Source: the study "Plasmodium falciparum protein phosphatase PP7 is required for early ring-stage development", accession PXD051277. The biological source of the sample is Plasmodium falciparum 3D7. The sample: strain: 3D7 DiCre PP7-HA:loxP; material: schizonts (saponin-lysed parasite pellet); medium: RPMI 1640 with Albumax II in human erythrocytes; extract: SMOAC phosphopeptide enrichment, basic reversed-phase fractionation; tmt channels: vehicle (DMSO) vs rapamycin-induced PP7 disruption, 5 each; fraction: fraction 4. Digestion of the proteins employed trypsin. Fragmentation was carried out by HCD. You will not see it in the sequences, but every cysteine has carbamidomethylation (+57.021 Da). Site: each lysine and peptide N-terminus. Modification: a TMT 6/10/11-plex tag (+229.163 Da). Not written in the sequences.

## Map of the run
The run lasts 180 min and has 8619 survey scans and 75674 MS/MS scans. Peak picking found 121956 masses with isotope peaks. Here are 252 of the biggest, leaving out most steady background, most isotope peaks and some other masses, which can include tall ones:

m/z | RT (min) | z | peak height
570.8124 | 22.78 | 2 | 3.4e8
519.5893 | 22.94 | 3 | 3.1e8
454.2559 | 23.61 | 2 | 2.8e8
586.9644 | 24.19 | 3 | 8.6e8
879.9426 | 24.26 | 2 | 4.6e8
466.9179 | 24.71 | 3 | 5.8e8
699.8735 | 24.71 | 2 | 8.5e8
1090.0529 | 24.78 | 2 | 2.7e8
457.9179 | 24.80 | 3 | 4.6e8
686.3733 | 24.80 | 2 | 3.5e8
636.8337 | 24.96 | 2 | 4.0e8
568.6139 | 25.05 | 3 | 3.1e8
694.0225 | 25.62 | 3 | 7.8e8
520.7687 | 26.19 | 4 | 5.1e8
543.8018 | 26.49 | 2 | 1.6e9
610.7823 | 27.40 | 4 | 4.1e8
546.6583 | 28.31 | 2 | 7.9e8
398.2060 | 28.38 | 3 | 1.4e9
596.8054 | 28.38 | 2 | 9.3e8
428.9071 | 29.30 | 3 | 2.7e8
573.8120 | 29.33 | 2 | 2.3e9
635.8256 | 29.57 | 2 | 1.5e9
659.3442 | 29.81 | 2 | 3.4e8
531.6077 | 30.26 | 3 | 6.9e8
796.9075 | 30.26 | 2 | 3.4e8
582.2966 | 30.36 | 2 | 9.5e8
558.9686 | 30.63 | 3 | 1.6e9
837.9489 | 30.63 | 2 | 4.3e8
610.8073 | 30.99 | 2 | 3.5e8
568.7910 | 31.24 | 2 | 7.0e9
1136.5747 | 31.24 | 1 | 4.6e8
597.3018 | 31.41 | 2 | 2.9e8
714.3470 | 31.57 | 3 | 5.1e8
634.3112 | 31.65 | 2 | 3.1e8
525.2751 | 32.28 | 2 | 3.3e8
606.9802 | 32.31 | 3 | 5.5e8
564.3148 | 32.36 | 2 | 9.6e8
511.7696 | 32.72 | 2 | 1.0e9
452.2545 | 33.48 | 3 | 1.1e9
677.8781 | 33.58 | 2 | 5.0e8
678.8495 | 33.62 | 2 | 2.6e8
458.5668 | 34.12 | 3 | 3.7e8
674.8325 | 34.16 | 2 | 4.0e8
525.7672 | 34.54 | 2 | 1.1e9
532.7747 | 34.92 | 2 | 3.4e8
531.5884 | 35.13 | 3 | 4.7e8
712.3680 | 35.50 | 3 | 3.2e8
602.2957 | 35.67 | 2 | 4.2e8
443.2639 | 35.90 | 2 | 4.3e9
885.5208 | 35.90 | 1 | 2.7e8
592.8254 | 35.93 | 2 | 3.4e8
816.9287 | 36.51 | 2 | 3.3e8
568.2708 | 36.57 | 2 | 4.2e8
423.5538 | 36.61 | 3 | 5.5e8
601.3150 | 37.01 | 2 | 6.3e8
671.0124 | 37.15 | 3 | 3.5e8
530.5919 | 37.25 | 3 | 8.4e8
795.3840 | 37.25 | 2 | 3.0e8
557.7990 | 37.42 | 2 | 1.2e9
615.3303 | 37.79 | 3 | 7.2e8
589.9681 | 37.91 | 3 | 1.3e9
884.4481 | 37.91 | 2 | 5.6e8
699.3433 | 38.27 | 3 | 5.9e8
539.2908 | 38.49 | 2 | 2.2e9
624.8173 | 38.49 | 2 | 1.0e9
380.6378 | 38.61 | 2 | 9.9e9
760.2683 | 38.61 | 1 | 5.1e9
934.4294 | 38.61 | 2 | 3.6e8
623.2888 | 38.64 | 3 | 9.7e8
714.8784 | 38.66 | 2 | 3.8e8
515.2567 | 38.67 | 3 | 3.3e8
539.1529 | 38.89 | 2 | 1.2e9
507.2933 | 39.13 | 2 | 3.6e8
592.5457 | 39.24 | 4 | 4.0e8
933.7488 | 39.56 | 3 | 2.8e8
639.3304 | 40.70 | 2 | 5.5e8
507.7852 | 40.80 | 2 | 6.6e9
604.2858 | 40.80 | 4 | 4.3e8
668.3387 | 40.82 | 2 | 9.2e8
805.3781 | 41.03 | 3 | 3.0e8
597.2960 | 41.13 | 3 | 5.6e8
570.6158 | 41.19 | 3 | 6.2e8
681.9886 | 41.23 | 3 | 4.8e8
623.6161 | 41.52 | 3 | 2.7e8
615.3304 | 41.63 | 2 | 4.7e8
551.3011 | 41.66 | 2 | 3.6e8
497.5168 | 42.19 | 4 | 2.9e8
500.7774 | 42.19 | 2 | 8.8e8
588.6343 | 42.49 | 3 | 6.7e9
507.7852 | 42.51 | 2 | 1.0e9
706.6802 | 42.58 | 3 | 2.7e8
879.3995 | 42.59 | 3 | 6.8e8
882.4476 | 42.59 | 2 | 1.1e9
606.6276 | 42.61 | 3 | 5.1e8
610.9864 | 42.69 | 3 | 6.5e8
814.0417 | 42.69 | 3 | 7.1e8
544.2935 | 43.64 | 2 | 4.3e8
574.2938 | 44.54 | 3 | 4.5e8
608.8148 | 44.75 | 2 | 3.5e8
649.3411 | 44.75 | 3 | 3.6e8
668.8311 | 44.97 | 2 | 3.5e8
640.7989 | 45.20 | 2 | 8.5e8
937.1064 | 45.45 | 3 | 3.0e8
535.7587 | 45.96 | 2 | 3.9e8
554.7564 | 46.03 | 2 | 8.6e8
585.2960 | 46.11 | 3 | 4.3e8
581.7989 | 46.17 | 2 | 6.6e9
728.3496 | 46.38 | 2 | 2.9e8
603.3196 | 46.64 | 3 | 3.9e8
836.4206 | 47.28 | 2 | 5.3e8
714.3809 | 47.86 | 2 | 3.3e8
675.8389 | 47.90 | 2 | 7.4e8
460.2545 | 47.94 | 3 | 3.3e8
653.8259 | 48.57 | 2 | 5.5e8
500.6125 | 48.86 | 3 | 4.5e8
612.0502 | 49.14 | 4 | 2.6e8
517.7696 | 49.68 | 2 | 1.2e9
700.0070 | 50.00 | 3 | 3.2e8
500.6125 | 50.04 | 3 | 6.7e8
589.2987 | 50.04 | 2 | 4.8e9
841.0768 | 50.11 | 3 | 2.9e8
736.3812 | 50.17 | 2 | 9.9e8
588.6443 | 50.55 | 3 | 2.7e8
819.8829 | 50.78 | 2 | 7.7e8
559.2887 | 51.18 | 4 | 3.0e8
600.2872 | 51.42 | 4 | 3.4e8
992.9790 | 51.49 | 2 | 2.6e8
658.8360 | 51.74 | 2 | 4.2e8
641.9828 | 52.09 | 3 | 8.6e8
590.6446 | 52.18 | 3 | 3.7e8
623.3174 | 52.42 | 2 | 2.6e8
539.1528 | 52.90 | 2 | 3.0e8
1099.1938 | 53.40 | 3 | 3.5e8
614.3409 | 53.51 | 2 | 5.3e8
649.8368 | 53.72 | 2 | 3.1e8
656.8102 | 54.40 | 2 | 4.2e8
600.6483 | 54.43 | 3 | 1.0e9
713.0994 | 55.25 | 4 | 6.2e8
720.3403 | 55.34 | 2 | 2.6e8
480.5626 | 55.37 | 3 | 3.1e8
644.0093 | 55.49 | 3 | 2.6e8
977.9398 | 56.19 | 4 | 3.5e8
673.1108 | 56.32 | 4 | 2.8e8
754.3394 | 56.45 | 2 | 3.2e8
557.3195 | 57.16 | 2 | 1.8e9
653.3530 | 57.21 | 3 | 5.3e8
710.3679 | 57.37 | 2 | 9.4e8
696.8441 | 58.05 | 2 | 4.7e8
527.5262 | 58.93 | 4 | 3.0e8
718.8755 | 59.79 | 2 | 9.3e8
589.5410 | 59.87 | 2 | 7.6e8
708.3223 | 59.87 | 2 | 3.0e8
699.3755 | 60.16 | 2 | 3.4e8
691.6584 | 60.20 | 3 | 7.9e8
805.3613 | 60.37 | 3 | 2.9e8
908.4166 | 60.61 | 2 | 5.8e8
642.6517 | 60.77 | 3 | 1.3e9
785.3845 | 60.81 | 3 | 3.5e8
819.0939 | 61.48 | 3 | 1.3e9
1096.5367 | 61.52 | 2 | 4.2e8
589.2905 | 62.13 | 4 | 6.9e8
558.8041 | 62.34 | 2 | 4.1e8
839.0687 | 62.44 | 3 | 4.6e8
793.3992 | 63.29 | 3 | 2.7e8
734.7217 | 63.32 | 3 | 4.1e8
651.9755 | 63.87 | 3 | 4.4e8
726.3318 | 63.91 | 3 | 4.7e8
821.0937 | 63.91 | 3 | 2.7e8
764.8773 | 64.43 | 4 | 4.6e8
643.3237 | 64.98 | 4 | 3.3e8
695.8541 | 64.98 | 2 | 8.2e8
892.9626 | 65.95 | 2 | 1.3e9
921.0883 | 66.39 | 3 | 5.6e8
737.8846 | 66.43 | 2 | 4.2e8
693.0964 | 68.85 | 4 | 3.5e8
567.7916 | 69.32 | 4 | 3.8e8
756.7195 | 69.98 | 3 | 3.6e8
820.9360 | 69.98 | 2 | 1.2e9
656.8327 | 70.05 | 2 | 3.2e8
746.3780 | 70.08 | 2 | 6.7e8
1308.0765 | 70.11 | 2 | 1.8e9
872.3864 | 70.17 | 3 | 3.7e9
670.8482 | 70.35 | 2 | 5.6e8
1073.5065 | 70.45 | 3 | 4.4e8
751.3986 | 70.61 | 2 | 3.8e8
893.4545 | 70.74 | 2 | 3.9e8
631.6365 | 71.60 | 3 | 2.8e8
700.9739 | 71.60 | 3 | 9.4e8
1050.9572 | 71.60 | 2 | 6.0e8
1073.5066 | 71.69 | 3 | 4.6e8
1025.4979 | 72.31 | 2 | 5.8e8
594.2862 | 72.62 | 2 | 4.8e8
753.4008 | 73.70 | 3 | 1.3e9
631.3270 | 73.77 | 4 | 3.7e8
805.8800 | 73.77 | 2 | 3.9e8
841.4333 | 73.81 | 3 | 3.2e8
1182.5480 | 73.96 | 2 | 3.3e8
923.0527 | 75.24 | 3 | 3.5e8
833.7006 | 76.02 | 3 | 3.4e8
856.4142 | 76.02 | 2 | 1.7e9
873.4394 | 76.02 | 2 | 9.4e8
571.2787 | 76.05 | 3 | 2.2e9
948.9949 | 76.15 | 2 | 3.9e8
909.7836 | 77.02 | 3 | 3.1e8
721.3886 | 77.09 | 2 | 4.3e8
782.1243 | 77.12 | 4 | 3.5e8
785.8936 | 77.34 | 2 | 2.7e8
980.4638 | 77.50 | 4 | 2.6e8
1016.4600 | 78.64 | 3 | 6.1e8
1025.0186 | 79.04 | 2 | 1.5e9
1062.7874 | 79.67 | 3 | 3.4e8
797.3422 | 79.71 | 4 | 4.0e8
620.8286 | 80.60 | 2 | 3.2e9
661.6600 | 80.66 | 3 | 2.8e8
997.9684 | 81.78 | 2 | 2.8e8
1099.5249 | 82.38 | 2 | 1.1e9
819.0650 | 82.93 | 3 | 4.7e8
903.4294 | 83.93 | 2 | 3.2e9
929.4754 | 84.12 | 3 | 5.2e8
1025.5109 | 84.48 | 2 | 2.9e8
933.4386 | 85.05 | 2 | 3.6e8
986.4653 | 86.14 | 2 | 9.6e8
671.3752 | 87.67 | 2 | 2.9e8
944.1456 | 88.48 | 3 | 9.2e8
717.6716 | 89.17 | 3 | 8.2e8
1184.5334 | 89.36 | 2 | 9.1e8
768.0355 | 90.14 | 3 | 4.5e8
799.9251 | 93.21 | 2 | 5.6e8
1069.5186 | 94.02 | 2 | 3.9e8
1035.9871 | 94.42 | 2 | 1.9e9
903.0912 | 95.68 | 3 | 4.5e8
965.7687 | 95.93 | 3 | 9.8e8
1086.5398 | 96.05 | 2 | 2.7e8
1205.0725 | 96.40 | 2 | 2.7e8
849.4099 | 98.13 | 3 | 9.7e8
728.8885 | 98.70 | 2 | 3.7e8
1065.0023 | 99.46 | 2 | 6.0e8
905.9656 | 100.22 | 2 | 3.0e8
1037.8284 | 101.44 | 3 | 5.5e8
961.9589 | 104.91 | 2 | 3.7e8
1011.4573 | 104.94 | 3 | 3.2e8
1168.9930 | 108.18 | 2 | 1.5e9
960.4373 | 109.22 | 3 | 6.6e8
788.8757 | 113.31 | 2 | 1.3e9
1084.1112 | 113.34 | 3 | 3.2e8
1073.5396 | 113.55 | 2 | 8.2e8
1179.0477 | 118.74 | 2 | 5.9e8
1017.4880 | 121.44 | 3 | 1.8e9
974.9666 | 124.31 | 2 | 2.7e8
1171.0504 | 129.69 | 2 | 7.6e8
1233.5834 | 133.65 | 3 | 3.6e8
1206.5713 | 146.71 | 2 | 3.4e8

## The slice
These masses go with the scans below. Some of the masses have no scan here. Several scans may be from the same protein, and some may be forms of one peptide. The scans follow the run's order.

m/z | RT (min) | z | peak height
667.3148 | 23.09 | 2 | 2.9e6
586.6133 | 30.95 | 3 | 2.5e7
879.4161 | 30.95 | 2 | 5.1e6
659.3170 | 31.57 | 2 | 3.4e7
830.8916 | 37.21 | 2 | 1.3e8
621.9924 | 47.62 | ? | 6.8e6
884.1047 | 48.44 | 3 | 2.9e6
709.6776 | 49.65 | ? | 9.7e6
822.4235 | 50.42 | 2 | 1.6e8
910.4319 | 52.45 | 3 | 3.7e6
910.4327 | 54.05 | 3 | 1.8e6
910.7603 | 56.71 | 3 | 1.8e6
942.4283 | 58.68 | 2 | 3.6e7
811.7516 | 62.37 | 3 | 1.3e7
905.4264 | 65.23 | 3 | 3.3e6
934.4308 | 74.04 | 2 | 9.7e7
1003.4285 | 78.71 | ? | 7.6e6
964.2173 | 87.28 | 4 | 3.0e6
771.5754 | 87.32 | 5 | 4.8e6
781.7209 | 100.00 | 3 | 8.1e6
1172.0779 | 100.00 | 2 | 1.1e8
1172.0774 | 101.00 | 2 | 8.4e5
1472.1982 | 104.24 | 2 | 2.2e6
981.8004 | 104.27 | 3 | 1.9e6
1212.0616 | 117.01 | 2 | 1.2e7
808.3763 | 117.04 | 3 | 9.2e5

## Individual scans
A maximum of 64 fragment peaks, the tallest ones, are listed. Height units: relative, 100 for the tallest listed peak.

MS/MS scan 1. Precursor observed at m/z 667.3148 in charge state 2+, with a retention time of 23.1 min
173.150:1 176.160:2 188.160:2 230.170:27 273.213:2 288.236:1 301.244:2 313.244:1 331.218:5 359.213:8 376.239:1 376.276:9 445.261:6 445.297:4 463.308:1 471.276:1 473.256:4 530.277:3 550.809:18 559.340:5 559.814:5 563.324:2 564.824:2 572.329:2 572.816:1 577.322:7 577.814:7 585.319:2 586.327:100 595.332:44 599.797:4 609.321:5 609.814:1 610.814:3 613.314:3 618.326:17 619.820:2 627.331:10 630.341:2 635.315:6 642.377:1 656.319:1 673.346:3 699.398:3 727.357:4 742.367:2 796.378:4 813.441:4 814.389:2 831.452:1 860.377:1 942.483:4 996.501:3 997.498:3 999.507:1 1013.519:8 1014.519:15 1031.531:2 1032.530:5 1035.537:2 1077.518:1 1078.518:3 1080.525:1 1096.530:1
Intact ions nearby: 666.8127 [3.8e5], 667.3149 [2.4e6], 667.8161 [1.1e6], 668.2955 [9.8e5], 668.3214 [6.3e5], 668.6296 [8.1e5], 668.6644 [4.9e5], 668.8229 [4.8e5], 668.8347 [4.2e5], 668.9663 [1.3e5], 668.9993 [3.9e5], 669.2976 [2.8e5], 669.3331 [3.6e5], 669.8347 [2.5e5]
Annotated peaks:
230.170 → whole tag
331.218 → a1
359.213 → b1
376.276 → y1
445.261 → a2
445.297 → y2-H3PO4
473.256 → b2
530.277 → b3
559.340 → y3-H3PO4
613.314 → b4-CH4SO
618.326 → prec-H3PO4 2+
635.315 → prec-CH4SO 2+
727.357 → b5-CH4SO
860.377 → b6-H3PO4
Best hit: ENGM(ox)NS(ph)K
Certainty: 99%
Next best: none in contention

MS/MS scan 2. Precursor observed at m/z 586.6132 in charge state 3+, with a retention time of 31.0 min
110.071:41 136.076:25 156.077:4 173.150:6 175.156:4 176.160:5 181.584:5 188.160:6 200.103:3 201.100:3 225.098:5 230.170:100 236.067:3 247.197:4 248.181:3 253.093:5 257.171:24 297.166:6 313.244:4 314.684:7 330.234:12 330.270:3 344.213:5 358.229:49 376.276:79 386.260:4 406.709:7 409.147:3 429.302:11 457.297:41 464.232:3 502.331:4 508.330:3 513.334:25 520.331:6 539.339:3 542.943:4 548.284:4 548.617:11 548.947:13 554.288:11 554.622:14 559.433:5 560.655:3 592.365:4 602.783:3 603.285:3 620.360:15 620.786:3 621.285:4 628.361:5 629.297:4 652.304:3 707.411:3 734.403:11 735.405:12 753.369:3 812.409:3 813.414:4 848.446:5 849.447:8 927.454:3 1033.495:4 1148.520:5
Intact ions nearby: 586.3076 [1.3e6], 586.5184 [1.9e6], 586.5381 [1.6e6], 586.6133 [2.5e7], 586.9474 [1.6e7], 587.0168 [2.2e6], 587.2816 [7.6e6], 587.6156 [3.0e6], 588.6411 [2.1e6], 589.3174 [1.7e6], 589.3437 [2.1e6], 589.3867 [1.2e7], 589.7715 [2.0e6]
Annotated peaks:
110.071 → immonium H
136.076 → immonium Y
225.098 → internal DH-CO
230.170 → whole tag
253.093 → internal DH
257.171 → y2 2+
314.684 → y3 2+
330.234 → a1
358.229 → b1
376.276 → y1
406.709 → y5-H3PO4 2+
429.302 → a2
457.297 → b2
513.334 → y2
592.365 → a3
620.360 → b3
628.361 → y3
734.403 → b4
812.409 → y5-H3PO4
848.446 → b5
Best hit: QVYNNS(ph)DDHK
Certainty: 99%
Next best: none in contention

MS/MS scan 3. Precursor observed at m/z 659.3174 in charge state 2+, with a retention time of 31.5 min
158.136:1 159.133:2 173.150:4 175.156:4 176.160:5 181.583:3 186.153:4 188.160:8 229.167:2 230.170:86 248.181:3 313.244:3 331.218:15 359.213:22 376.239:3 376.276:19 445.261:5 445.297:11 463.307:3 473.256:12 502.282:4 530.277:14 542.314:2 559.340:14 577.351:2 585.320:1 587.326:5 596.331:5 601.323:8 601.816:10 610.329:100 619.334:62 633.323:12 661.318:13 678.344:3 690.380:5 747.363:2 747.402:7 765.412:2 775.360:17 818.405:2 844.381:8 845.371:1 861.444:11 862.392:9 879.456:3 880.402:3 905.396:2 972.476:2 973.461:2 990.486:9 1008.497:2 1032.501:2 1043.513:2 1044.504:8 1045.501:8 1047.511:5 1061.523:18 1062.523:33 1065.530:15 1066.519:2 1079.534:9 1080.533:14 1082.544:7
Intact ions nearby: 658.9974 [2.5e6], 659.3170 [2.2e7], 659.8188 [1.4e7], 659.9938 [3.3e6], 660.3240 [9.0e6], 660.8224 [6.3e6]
Against scan 1, the neutral mass is about 15.99 Da lighter. The peaks in common include that scan's b1, b2, b3 and y1.
Annotated peaks:
230.170 → whole tag
331.218 → a1
359.213 → b1
376.276 → y1
445.261 → a2
445.297 → y2-H3PO4
473.256 → b2
502.282 → a3
530.277 → b3
559.340 → y3-H3PO4
610.329 → prec-H3PO4 2+
633.323 → a4
661.318 → b4
690.380 → y4-H3PO4
747.363 → a5
747.402 → y5-H3PO4
775.360 → b5
844.381 → b6-H3PO4
845.371 → y5
861.444 → y6-H3PO4
Best hit: ENGMNS(ph)K
Certainty: 99%
Next best: none in contention

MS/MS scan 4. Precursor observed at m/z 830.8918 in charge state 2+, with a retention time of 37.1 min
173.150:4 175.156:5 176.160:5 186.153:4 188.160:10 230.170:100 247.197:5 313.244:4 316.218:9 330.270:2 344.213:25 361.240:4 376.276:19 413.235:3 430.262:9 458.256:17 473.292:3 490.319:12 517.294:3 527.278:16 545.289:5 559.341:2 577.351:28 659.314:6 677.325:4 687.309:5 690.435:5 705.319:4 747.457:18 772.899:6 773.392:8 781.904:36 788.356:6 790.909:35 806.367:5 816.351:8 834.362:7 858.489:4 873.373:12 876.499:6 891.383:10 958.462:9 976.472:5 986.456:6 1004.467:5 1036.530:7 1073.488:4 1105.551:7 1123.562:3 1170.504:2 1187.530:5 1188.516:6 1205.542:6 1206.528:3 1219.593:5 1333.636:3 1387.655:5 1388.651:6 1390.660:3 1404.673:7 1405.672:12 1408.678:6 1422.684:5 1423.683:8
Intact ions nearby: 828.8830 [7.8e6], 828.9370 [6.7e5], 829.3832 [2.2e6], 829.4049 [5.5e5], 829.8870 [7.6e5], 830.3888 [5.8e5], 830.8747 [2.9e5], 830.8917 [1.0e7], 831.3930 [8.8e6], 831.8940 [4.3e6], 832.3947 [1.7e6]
Annotated peaks:
230.170 → whole tag
316.218 → a1
344.213 → b1
376.276 → y1
430.262 → a2
458.256 → b2
473.292 → y2-NH3
490.319 → y2
527.278 → b3-H3PO4
559.341 → y3-H2O
577.351 → y3
687.309 → b4-H3PO4
690.435 → y4
747.457 → y5
781.904 → prec-H3PO4 2+
816.351 → b5-H3PO4
858.489 → y6-H2O
873.373 → b6-H3PO4
876.499 → y6
986.456 → b7-H3PO4
1036.530 → y7
1073.488 → b8-H3PO4
1105.551 → y8-H3PO4
1187.530 → b9-H3PO4
1219.593 → y9-H3PO4
Best hit: NNS(ph)CEGISNK
Certainty: 99%
Next best: none in contention

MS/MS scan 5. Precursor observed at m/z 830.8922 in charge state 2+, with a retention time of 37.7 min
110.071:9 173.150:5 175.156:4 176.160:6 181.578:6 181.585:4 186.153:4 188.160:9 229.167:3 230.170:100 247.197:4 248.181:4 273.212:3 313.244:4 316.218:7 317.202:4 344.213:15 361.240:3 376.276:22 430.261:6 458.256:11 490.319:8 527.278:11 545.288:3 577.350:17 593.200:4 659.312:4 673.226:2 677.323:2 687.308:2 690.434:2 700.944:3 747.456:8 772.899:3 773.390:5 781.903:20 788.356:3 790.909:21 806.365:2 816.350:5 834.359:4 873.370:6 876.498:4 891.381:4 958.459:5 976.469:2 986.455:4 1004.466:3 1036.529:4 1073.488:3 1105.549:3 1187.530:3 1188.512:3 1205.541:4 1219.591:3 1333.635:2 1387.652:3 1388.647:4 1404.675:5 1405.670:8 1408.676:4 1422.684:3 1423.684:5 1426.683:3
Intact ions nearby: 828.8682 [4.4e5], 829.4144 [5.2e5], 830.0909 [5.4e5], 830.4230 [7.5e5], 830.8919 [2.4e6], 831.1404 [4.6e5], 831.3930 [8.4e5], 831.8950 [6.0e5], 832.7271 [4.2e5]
The same precursor as scan 4. The peaks in common include that scan's b2, y1, y2, y3, y4, y5, y6 and y7.
Annotated peaks:
230.170 → whole tag
316.218 → a1
344.213 → b1
376.276 → y1
430.261 → a2
458.256 → b2
490.319 → y2
527.278 → b3-H3PO4
577.350 → y3
687.308 → b4-H3PO4
690.434 → y4
747.456 → y5
781.903 → prec-H3PO4 2+
816.350 → b5-H3PO4
873.370 → b6-H3PO4
876.498 → y6
986.455 → b7-H3PO4
1036.529 → y7
1073.488 → b8-H3PO4
1105.549 → y8-H3PO4
1187.530 → b9-H3PO4
1219.591 → y9-H3PO4
Best hit: NNS(ph)CEGISNK
Certainty: 99%
Next best: none in contention

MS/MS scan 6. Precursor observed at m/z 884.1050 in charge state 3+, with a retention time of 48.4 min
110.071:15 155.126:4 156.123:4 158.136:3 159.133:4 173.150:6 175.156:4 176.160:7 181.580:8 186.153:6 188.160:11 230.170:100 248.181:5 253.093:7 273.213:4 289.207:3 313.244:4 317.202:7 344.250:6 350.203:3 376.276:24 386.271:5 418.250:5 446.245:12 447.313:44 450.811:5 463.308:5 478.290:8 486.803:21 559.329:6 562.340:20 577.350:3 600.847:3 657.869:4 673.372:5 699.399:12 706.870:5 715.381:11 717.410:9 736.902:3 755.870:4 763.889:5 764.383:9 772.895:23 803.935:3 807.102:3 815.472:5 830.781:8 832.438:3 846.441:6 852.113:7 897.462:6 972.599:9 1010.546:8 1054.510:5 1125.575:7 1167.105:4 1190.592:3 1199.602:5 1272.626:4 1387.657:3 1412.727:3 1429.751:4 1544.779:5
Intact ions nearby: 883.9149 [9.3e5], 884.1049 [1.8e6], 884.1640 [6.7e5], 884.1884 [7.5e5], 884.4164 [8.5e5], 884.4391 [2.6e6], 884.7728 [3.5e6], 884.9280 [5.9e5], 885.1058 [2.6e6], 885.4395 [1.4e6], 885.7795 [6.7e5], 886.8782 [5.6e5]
Annotated peaks:
230.170 → whole tag
289.207 → a1
317.202 → b1
376.276 → y1
418.250 → a2
446.245 → b2
463.308 → y2
559.329 → b3
577.350 → y3
673.372 → b4
717.410 → y5-CH4SO
764.383 → y5-NH3
832.438 → y6-CH4SO
Best hit: SELNSNNS(ph)IKEN(deam)GM(ox)NSK
Certainty: 50%
Next best: SELNSNN(deam)S(ph)IKENGM(ox)NSK (confidence 5%)

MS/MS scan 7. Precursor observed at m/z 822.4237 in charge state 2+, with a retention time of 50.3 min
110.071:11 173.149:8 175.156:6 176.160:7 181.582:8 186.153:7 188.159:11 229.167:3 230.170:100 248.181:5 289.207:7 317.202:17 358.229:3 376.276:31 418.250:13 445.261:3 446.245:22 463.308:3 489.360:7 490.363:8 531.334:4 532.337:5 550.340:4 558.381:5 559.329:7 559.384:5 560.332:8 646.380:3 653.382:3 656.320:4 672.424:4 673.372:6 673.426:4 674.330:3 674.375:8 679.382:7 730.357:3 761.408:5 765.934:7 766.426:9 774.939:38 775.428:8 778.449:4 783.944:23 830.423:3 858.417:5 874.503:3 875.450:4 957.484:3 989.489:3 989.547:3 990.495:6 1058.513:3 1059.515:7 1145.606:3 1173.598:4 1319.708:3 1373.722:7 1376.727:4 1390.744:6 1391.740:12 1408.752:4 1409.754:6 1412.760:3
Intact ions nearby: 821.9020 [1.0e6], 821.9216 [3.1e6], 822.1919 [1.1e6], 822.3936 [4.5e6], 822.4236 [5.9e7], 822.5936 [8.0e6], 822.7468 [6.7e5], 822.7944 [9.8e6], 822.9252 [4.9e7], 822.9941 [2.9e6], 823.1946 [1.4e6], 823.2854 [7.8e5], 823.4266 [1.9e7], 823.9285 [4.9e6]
Annotated peaks:
230.170 → whole tag
289.207 → a1
317.202 → b1
376.276 → y1
418.250 → a2
446.245 → b2
489.360 → y2
531.334 → a3
558.381 → y3-H3PO4
559.329 → b3
672.424 → y4-H3PO4
673.372 → b4
Best hit: SELNSNNS(ph)IK
Certainty: 95%
Next best: SELNS(ph)NNSIK (confidence 5%)
Same sequence; the site is what is uncertain.

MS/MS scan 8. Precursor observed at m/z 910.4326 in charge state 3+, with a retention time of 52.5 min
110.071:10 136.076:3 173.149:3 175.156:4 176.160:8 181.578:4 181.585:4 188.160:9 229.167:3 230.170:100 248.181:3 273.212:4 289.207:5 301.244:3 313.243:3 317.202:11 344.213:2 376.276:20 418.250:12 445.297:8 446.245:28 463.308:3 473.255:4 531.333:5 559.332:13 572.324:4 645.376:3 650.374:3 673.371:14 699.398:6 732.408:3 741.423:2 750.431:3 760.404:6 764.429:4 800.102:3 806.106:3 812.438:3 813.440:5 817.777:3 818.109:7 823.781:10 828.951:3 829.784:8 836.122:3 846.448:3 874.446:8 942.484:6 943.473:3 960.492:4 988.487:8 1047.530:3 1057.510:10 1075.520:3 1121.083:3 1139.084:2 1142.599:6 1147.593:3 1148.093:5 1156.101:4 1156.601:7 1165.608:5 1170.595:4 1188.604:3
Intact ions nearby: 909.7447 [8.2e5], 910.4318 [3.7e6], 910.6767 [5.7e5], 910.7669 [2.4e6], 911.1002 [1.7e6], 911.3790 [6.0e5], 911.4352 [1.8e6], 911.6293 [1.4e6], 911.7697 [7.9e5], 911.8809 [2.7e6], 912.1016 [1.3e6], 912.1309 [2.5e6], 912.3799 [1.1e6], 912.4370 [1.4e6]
Compared with scan 7, this peptide measures about 1085.44 Da heavier. The peaks in common include that scan's b1, b2, b3, b4 and y1.
Annotated peaks:
230.170 → whole tag
289.207 → a1
317.202 → b1
376.276 → y1
418.250 → a2
445.297 → y2-H3PO4
446.245 → b2
531.333 → a3
559.332 → b3
645.376 → a4
673.371 → b4
732.408 → a5
760.404 → b5
764.429 → b10-H3PO4 2+
828.951 → b11-H3PO4 2+
846.448 → a6
874.446 → b6
960.492 → a7
988.487 → b7
1057.510 → b8-H3PO4
1170.595 → b9-H3PO4
Best hit: SELNSNNS(ph)IKENGM(ox)NS(ph)K
Certainty: 99%
Next best: none in contention

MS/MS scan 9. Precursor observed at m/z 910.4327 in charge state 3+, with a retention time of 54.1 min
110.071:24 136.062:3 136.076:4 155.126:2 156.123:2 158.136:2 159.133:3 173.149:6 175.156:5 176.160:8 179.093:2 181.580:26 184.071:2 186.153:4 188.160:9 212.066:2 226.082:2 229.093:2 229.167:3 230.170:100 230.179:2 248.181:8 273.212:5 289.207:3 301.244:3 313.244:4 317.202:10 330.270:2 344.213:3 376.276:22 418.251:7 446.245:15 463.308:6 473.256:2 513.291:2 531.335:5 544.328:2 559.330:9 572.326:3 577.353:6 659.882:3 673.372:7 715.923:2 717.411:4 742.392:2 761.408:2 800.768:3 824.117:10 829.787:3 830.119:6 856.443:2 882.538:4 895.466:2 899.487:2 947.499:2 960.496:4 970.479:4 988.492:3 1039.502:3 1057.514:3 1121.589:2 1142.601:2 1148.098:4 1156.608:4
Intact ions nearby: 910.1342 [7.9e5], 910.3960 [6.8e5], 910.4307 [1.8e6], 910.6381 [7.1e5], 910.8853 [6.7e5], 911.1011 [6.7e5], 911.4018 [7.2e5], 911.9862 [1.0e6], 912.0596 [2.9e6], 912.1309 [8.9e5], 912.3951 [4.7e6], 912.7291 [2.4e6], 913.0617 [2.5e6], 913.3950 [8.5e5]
The same precursor as scan 8, but 2 min later. A modification may sit on another residue here, which would move the fragments between the two sites. The peaks in common include scan 8's b1, b2, b3, b4 and y1.
Annotated peaks:
230.170 → whole tag
289.207 → a1
317.202 → b1
376.276 → y1
418.251 → a2
446.245 → b2
463.308 → y2
531.335 → a3
559.330 → b3
577.353 → y3
673.372 → b4
717.411 → y5-CH4SO
742.392 → b5-H3PO4
856.443 → b6-H3PO4
960.496 → y7-CH4SO
970.479 → b7-H3PO4
Best hit: SELNS(ph)NNS(ph)IKENGM(ox)NSK
Certainty: 98%
Next best: none in contention

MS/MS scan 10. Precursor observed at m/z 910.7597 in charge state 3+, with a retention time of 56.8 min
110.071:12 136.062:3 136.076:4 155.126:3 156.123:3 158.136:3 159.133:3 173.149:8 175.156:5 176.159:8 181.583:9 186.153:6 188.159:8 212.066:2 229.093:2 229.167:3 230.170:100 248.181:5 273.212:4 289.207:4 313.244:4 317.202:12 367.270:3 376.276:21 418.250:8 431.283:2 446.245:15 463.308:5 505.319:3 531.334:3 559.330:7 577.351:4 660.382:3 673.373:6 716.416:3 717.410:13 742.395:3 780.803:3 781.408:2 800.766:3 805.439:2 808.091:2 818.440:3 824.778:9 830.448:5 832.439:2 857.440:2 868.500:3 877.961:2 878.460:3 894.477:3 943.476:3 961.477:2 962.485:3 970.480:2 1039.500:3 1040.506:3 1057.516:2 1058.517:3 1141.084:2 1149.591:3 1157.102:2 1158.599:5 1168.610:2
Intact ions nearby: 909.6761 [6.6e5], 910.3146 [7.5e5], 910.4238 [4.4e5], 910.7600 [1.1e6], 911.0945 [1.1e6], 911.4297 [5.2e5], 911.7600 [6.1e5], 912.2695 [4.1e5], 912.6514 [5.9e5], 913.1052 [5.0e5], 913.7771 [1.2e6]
Against scan 9, the neutral mass is about 0.98 Da heavier. The peaks in common include scan 9's b1, b2, b3, b4, y1, y2 and y3.
Annotated peaks:
230.170 → whole tag
289.207 → a1
317.202 → b1
376.276 → y1
418.250 → a2
446.245 → b2
463.308 → y2
531.334 → a3
559.330 → b3
577.351 → y3
673.373 → b4
717.410 → y5-CH4SO
742.395 → b5-H3PO4
781.408 → y5
832.439 → y6-CH4SO
961.477 → y7-CH4SO
970.480 → b7-H3PO4
Best hit: SELNS(ph)NNS(ph)IKEN(deam)GM(ox)NSK
Certainty: 85%
Next best: none in contention

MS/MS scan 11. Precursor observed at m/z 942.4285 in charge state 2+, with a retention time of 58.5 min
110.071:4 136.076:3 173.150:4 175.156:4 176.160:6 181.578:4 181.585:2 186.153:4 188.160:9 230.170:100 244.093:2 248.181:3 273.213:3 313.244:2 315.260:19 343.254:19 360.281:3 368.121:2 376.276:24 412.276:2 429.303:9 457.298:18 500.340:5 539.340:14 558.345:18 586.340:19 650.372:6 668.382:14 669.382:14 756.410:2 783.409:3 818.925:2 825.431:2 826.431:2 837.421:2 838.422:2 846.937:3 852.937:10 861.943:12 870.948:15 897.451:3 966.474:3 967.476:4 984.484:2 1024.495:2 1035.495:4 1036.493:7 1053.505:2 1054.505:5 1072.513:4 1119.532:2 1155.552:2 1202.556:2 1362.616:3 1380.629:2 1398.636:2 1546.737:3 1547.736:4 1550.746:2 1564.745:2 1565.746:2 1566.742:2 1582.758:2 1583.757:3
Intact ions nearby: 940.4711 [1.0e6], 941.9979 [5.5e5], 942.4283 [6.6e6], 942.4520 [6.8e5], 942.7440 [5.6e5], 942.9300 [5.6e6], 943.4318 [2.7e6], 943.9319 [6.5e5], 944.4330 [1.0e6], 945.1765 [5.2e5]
Annotated peaks:
136.076 → immonium Y
230.170 → whole tag
315.260 → a1
343.254 → b1
376.276 → y1
429.303 → a2
457.298 → b2
539.340 → y2
558.345 → a3
586.340 → b3
650.372 → y3-H2O
668.382 → y3
669.382 → b4-CH4SO
783.409 → y4
897.451 → y5
966.474 → y6-H2O
984.484 → y6
1053.505 → y7-H3PO4
Best hit: LNEM(ox)S(ph)SNDEYK
Certainty: 85%
Next best: LNEM(ox)SS(ph)NDEYK (confidence 10%)
Same sequence; the site is what is uncertain.

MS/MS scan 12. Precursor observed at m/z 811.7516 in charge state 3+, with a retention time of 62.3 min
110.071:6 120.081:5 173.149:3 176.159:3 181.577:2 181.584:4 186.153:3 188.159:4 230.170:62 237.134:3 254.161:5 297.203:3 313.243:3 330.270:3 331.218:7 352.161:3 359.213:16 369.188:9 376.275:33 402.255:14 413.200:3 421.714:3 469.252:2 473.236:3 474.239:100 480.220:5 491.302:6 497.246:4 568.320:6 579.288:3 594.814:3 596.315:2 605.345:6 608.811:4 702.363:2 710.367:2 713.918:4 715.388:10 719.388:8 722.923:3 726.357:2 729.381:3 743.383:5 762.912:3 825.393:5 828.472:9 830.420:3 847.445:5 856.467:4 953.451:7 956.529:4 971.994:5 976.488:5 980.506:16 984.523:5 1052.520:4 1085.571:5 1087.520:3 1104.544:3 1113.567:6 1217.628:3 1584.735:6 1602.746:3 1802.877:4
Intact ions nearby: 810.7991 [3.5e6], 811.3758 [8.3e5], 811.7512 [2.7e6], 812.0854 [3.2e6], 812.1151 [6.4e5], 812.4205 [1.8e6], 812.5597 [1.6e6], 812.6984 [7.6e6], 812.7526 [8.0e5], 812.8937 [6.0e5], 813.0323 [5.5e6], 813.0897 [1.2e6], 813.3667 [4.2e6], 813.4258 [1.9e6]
Annotated peaks:
120.081 → immonium F
230.170 → whole tag
254.161 → internal PR
331.218 → a1
359.213 → b1
369.188 → internal DPR
376.275 → y1
413.200 → b5-NH3 2+
421.714 → b5 2+
474.239 → b2
491.302 → y2
497.246 → internal PRDQ
596.315 → internal PRDQV
605.345 → y3
608.811 → b8 2+
702.363 → y4-NH3
710.367 → b4-NH3
719.388 → y4
729.381 → b10 2+
743.383 → internal PRDQVF
825.393 → b5-NH3
830.420 → y5-NH3
847.445 → y5
953.451 → b6-NH3
976.488 → y6
980.506 → y14 2+
1052.520 → b7-NH3
1087.520 → y7-NH3
1104.544 → y7
1217.628 → y8
Best hit: EDPRDQVFLQEQNNDK
Certainty: 99%
Next best: none in contention

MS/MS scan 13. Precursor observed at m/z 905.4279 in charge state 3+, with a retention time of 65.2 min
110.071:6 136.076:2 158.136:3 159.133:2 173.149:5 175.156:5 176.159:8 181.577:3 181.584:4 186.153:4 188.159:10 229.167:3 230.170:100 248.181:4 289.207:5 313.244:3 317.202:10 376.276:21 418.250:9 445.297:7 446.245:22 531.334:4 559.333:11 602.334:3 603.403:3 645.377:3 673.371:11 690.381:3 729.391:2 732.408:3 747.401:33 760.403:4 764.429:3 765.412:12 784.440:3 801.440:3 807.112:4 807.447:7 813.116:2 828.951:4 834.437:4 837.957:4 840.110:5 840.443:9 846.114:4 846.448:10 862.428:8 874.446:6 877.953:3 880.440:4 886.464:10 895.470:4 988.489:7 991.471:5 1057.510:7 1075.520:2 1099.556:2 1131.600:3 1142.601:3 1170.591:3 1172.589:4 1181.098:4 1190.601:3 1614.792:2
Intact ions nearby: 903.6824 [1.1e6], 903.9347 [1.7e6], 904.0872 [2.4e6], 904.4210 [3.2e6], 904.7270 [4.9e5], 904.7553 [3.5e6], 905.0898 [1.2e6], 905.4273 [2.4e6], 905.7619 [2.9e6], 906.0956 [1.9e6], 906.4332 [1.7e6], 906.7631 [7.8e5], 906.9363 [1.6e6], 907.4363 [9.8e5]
Compared with scan 10, the neutral mass is about 16.00 Da lighter. Recurring here: scan 10's b1, b2, b3, b4 and y1.
Annotated peaks:
230.170 → whole tag
289.207 → a1
317.202 → b1
376.276 → y1
418.250 → a2
445.297 → y2-H3PO4
446.245 → b2
531.334 → a3
559.333 → b3
602.334 → internal KEN(deam)
645.377 → a4
673.371 → b4
690.381 → y4-H3PO4
732.408 → a5
747.401 → y5-H3PO4
760.403 → b5
764.429 → b10-H3PO4 2+
828.951 → b11-H3PO4 2+
846.448 → a6
862.428 → y6-H3PO4
874.446 → b6
886.464 → b12-H3PO4 2+
988.489 → b7
991.471 → y7-H3PO4
1057.510 → b8-H3PO4
1170.591 → b9-H3PO4
Best hit: SELNSNNS(ph)IKEN(deam)GMNS(ph)K
Certainty: 90%
Next best: none in contention

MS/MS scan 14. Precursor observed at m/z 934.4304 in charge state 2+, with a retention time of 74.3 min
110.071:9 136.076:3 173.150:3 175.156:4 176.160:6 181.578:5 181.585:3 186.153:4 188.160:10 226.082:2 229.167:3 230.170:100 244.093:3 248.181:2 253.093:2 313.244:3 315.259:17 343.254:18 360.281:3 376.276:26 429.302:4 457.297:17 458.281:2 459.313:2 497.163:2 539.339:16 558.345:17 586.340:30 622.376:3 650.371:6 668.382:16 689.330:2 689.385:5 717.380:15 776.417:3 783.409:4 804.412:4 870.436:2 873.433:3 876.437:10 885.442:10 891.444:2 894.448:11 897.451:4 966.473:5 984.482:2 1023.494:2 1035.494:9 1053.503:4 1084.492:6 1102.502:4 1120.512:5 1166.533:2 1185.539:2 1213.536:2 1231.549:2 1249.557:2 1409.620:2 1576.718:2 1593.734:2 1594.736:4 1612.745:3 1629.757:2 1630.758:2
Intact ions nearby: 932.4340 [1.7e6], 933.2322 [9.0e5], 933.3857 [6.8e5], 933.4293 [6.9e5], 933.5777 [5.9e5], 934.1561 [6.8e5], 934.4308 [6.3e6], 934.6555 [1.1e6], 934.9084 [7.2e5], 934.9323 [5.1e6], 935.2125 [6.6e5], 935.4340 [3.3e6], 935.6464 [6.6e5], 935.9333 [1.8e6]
Compared with scan 11, this peptide measures about 16.00 Da lighter. Shared peaks include scan 11's b1, b2, b3, y1, y2, y3, y4 and y5.
Annotated peaks:
136.076 → immonium Y
226.082 → internal NE-H2O
230.170 → whole tag
244.093 → internal NE
315.259 → a1
343.254 → b1
376.276 → y1
429.302 → a2
457.297 → b2
539.339 → y2
558.345 → a3
586.340 → b3
650.371 → y3-H2O
668.382 → y3
689.385 → a4
717.380 → b4
776.417 → a5
783.409 → y4
804.412 → b5
873.433 → b6-H3PO4
885.442 → prec-H3PO4 2+
897.451 → y5
966.473 → y6-H3PO4
1053.503 → y7-H3PO4
1102.502 → b8-H3PO4
1231.549 → b9-H3PO4
Best hit: LNEMSS(ph)NDEYK
Certainty: 90%
Next best: LNEMS(ph)SNDEYK (confidence 5%)
Same sequence; the site is what is uncertain.

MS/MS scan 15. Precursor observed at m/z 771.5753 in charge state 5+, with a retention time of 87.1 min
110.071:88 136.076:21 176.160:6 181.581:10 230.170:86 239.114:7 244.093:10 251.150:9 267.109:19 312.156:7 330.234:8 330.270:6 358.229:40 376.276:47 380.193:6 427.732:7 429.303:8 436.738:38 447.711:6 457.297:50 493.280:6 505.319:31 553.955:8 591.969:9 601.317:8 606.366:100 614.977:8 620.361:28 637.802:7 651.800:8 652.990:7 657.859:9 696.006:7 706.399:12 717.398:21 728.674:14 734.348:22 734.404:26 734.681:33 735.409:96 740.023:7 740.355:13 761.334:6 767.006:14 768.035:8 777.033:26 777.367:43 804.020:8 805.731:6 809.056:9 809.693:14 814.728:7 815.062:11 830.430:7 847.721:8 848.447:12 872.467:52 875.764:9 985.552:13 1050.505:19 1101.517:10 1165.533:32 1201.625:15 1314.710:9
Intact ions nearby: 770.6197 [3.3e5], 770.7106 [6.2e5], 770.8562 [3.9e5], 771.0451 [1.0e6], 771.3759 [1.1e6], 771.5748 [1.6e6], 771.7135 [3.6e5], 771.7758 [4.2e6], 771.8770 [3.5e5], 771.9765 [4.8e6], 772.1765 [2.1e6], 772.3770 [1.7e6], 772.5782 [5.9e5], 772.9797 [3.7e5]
Compared with scan 2, this peptide measures about 2096.02 Da heavier. The peaks in common include scan 2's b1, b2, b3, b4, b5 and y1.
Annotated peaks:
110.071 → immonium H
136.076 → immonium Y
230.170 → whole tag
239.114 → internal HE-CO
244.093 → internal NE
251.150 → internal IH
267.109 → internal HE
330.234 → a1
358.229 → b1
376.276 → y1
380.193 → internal EIH
427.732 → y5-H2O 2+
429.303 → a2
436.738 → y5 2+
457.297 → b2
493.280 → y6 2+
505.319 → y2
553.955 → b10 3+
591.969 → b11 3+
601.317 → y8 2+
606.366 → y3
620.361 → b3
651.800 → b9 2+
657.859 → y9 2+
717.398 → y4-H2O
734.404 → b4
735.409 → y4
767.006 → b15 3+
809.693 → b16 3+
830.430 → b10 2+
848.447 → b5
872.467 → y5
985.552 → y6
1050.505 → b7
1165.533 → b8
1201.625 → y8
1314.710 → y9
Best hit: QVYNNSDDHKNS(ph)NEDQILSEIHETEK
Certainty: 99%
Next best: none in contention

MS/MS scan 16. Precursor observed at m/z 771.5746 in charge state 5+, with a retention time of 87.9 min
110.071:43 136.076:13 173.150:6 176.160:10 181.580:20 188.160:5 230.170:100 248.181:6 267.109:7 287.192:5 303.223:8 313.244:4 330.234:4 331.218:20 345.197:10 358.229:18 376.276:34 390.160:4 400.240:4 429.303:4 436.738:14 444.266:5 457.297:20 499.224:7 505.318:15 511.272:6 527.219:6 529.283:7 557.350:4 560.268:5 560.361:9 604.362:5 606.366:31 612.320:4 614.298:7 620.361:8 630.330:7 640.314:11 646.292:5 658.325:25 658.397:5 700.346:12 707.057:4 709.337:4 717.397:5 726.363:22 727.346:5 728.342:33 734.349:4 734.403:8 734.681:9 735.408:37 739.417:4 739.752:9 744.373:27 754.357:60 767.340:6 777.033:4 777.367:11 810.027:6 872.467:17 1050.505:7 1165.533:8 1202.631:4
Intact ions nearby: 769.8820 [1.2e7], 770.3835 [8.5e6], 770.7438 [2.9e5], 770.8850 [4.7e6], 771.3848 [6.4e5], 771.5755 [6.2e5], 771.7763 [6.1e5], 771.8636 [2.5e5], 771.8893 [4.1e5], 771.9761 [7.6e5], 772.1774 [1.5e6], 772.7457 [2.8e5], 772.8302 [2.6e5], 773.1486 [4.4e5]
Annotated peaks:
110.071 → immonium H
136.076 → immonium Y
230.170 → whole tag
330.234 → a1
358.229 → b1
376.276 → y1
429.303 → a2
436.738 → y5 2+
457.297 → b2
505.318 → y2
606.366 → y3
620.361 → b3
717.397 → y4-H2O
734.403 → b4
735.408 → y4
872.467 → y5
1050.505 → b7
1165.533 → b8
Best hit: QVYNNSDDHKNSNEDQILS(ph)EIHETEK
Certainty: 50%
Next best: QVYNNSDDHKNS(ph)NEDQILSEIHETEK (confidence 40%)
Same sequence; the site is what is uncertain.

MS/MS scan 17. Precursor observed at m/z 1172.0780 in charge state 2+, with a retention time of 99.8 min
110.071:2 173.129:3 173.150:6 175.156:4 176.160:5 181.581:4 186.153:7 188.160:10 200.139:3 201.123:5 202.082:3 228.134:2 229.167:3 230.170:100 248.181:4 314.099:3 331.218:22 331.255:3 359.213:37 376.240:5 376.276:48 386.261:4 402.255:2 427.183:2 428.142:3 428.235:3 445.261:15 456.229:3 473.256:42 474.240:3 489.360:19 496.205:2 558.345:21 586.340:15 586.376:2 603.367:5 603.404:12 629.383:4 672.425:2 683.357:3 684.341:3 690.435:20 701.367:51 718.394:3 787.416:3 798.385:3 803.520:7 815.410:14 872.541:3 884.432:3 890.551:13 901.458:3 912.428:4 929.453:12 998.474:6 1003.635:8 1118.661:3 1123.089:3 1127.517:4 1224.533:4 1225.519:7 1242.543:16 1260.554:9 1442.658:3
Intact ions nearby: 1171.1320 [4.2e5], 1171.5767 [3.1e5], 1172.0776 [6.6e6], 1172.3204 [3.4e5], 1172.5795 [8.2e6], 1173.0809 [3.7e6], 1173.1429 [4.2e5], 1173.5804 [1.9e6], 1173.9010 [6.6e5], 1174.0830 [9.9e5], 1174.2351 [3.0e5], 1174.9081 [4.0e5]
Annotated peaks:
173.129 → internal IS-CO
200.139 → internal NL-CO
201.123 → internal IS
202.082 → internal SN
228.134 → internal NL
230.170 → whole tag
331.218 → a1
359.213 → b1
376.276 → y1
445.261 → a2
456.229 → b2-NH3
473.256 → b2
489.360 → y2
558.345 → a3
586.340 → b3
586.376 → y3-NH3
603.404 → y3
672.425 → y4-H2O
683.357 → b4-H2O
684.341 → b4-NH3
690.435 → y4
701.367 → b4
787.416 → a5
798.385 → b5-NH3
803.520 → y5
815.410 → b5
872.541 → y6-H2O
890.551 → y6
901.458 → a6
912.428 → b6-NH3
929.453 → b6
998.474 → b7-H3PO4
1003.635 → y7
1118.661 → y8
1123.089 → prec-H3PO4 2+
1127.517 → b8-H3PO4
1242.543 → b9-H3PO4
1442.658 → b11-H3PO4
Best hit: ENLDNNS(ph)EDISLSNIK
Certainty: 99%
Next best: none in contention

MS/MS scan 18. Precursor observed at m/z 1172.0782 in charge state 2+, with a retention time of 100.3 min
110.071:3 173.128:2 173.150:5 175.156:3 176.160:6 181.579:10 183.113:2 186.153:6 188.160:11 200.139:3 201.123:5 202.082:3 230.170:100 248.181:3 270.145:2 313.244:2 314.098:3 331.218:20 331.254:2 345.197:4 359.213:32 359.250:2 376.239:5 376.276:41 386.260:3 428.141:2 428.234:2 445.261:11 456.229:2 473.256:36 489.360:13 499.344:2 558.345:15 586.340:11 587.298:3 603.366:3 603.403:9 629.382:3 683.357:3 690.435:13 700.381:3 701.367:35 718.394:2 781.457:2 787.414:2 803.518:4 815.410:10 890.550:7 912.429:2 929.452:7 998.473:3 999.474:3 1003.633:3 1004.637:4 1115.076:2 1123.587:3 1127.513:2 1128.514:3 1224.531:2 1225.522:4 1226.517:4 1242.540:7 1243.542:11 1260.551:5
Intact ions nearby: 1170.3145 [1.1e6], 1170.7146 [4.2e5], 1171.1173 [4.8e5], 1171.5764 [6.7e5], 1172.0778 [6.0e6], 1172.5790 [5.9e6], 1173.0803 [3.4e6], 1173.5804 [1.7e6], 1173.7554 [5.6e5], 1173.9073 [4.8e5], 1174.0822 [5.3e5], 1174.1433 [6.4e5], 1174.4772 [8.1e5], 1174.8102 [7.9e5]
The same precursor as scan 17. The peaks in common include that scan's b6, y1, y2, y3, y4, y5, y6 and y7.
Annotated peaks:
173.128 → internal IS-CO
183.113 → internal IS-H2O
201.123 → internal IS
202.082 → internal SN
230.170 → whole tag
331.218 → a1
359.213 → b1
359.250 → y1-NH3
376.276 → y1
445.261 → a2
456.229 → b2-NH3
473.256 → b2
489.360 → y2
558.345 → a3
586.340 → b3
603.403 → y3
683.357 → b4-H2O
690.435 → y4
701.367 → b4
787.414 → a5
803.518 → y5
815.410 → b5
890.550 → y6
912.429 → b6-NH3
929.452 → b6
998.473 → b7-H3PO4
999.474 → b7-H3PO4 isotope
1003.633 → y7
1004.637 → y7 isotope
1127.513 → b8-H3PO4
1128.514 → b8-H3PO4 isotope
1242.540 → b9-H3PO4
Best hit: ENLDNNS(ph)EDISLSNIK
Certainty: 98%
Next best: none in contention

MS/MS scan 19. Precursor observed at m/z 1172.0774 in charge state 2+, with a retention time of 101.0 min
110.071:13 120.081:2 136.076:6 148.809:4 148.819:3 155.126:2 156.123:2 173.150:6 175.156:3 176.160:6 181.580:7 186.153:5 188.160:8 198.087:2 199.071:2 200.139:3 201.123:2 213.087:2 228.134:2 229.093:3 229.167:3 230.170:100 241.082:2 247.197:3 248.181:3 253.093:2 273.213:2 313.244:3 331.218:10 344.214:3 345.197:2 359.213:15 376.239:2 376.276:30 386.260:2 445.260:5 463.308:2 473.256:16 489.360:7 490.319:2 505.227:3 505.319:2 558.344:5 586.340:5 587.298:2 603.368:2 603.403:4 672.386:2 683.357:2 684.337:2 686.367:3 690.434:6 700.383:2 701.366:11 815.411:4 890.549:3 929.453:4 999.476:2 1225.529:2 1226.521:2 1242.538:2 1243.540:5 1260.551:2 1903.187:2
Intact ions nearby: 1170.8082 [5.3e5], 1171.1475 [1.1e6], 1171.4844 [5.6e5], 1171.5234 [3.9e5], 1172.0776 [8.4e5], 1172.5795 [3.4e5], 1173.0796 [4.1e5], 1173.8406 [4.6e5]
The same precursor as scan 17. Shared peaks include that scan's b4, b5, b6, y1, y2, y3, y4 and y6.
Annotated peaks:
230.170 → whole tag
331.218 → a1
359.213 → b1
376.276 → y1
445.260 → a2
473.256 → b2
489.360 → y2
558.344 → a3
586.340 → b3
603.403 → y3
683.357 → b4-H2O
684.337 → b4-NH3
690.434 → y4
701.366 → b4
815.411 → b5
890.549 → y6
929.453 → b6
1242.538 → b9-H3PO4
Best hit: ENLDNNS(ph)EDISLSNIK
Certainty: 65%
Next best: ENLDNNSEDIS(ph)LSNIK (confidence 30%)
Same sequence; the site is what is uncertain.

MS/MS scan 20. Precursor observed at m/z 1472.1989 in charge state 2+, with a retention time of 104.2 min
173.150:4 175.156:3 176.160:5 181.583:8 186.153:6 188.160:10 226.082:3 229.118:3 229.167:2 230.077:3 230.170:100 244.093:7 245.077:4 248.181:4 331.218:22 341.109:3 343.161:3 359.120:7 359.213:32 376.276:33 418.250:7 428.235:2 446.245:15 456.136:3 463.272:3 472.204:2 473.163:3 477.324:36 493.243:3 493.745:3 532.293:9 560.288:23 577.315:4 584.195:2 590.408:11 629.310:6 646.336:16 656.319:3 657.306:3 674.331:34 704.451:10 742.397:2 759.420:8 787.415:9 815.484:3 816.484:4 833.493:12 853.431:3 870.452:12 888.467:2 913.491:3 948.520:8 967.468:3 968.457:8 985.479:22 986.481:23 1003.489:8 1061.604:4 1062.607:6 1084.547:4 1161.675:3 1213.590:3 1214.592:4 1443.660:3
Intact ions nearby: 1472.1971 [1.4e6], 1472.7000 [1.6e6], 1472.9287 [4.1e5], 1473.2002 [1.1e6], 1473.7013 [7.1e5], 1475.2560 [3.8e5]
Annotated peaks:
226.082 → internal EN-H2O
229.118 → internal VE
230.077 → internal ND
230.170 → whole tag
244.093 → internal EN
245.077 → internal DE
331.218 → a1
341.109 → internal END-H2O
343.161 → internal VEN
359.120 → internal END
359.213 → b1
376.276 → y1
418.250 → a2
428.235 → b2-H2O
446.245 → b2
472.204 → internal IDEN
473.163 → internal ENDN
477.324 → y2
532.293 → a3
560.288 → b3
590.408 → y3
646.336 → a4
656.319 → b4-H2O
657.306 → b4-NH3
674.331 → b4
704.451 → y4
759.420 → a5
787.415 → b5
815.484 → y5-H2O
833.493 → y5
870.452 → b6-H3PO4
948.520 → y6
985.479 → b7-H3PO4
986.481 → b7-H3PO4 isotope
1061.604 → y7
1062.607 → y7 isotope
1084.547 → b8-H3PO4
1213.590 → b9-H3PO4
1214.592 → b9-H3PO4 isotope
Best hit: ESNNLT(ph)DVENDNEVIDENITK
Certainty: 99%
Next best: none in contention

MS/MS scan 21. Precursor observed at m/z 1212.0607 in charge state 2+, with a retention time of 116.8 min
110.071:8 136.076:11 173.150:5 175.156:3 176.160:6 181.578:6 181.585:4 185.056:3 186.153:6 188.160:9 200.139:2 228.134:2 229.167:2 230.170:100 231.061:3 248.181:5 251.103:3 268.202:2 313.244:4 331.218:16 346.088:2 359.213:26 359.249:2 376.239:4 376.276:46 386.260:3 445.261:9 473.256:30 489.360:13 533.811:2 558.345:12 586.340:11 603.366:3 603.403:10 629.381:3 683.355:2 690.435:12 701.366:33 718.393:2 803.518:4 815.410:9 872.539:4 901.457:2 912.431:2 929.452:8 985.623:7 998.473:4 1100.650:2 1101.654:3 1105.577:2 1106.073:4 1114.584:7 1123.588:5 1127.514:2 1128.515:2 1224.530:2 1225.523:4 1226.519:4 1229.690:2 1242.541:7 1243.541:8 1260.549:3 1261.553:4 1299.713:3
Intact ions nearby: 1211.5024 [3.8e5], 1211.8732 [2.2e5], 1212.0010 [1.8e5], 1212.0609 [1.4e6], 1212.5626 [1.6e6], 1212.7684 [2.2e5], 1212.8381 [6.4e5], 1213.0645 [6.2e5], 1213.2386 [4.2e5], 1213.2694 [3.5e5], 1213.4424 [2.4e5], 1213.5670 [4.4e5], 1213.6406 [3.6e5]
Against scan 18, this peptide measures about 79.97 Da heavier. The peaks in common include scan 18's b4, b5, b6, y1, y2, y3, y4 and y5.
Annotated peaks:
200.139 → internal NL-CO
228.134 → internal NL
230.170 → whole tag
331.218 → a1
359.213 → b1
359.249 → y1-NH3
376.276 → y1
445.261 → a2
473.256 → b2
489.360 → y2
558.345 → a3
586.340 → b3
603.403 → y3
683.355 → b4-H2O
690.435 → y4
701.366 → b4
803.518 → y5
815.410 → b5
872.539 → y6-H3PO4
901.457 → a6
912.431 → b6-NH3
929.452 → b6
985.623 → y7-H3PO4
998.473 → b7-H3PO4
1100.650 → y8-H3PO4
1101.654 → y8-H3PO4 isotope
1127.514 → b8-H3PO4
1128.515 → b8-H3PO4 isotope
1229.690 → y9-H3PO4
1242.541 → b9-H3PO4
1243.541 → b9-H3PO4 isotope
Best hit: ENLDNNS(ph)EDIS(ph)LSNIK
Certainty: 99%
Next best: none in contention

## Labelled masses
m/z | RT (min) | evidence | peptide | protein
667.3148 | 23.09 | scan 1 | ENGM(ox)NS(ph)K | SWIB/MDM2 domain-containing protein (C6KSV9)
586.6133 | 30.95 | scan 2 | QVYNNS(ph)DDHK | SWIB/MDM2 domain-containing protein (C6KSV9)
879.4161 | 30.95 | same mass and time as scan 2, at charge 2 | QVYNNS(ph)DDHK | SWIB/MDM2 domain-containing protein (C6KSV9)
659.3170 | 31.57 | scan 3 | ENGMNS(ph)K | SWIB/MDM2 domain-containing protein (C6KSV9)
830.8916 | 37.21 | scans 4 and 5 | NNS(ph)CEGISNK | SWIB/MDM2 domain-containing protein (C6KSV9)
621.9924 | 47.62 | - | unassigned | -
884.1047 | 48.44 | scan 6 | SELNSNNS(ph)IKEN(deam)GM(ox)NSK (uncertain) | SWIB/MDM2 domain-containing protein (C6KSV9), if the peptide is right
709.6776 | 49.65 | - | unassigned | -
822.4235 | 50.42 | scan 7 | SELNSNNS(ph)IK (site uncertain) | SWIB/MDM2 domain-containing protein (C6KSV9)
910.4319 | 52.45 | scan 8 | SELNSNNS(ph)IKENGM(ox)NS(ph)K | SWIB/MDM2 domain-containing protein (C6KSV9)
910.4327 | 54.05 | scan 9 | SELNS(ph)NNS(ph)IKENGM(ox)NSK | SWIB/MDM2 domain-containing protein (C6KSV9)
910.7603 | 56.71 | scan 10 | SELNS(ph)NNS(ph)IKEN(deam)GM(ox)NSK | SWIB/MDM2 domain-containing protein (C6KSV9)
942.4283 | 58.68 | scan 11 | LNEM(ox)S(ph)SNDEYK (site uncertain) | SWIB/MDM2 domain-containing protein (C6KSV9)
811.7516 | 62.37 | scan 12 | EDPRDQVFLQEQNNDK | SWIB/MDM2 domain-containing protein (C6KSV9)
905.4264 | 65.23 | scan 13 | SELNSNNS(ph)IKEN(deam)GMNS(ph)K | SWIB/MDM2 domain-containing protein (C6KSV9)
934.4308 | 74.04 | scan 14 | LNEMSS(ph)NDEYK (site uncertain) | SWIB/MDM2 domain-containing protein (C6KSV9)
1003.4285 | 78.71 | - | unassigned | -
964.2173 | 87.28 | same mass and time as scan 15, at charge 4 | QVYNNSDDHKNS(ph)NEDQILSEIHETEK | SWIB/MDM2 domain-containing protein (C6KSV9)
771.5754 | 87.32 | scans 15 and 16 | QVYNNSDDHKNS(ph)NEDQILSEIHETEK | SWIB/MDM2 domain-containing protein (C6KSV9)
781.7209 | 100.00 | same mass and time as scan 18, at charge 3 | ENLDNNS(ph)EDISLSNIK | SWIB/MDM2 domain-containing protein (C6KSV9)
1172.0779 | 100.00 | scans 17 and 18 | ENLDNNS(ph)EDISLSNIK | SWIB/MDM2 domain-containing protein (C6KSV9)
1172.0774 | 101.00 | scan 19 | ENLDNNS(ph)EDISLSNIK (site uncertain) | SWIB/MDM2 domain-containing protein (C6KSV9)
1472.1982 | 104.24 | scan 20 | ESNNLT(ph)DVENDNEVIDENITK | SWIB/MDM2 domain-containing protein (C6KSV9)
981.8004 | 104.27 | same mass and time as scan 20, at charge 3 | ESNNLT(ph)DVENDNEVIDENITK | SWIB/MDM2 domain-containing protein (C6KSV9)
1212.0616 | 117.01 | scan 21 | ENLDNNS(ph)EDIS(ph)LSNIK | SWIB/MDM2 domain-containing protein (C6KSV9)
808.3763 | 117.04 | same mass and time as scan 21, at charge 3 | ENLDNNS(ph)EDIS(ph)LSNIK | SWIB/MDM2 domain-containing protein (C6KSV9)

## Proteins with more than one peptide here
- Scans 1, 2, 3, 4, 5, 7, 8, 9, 10, 11, 12, 13, 14, 15, 16, 17, 18, 19, 20 and 21: 10 peptides of SWIB/MDM2 domain-containing protein (PF3D7_0611400, C6KSV9). These scans cover residues 156-172, 401-411, 418-443, 449-485, 521-536 and 702-711 of its 830 residues. Scan 6 may belong here too.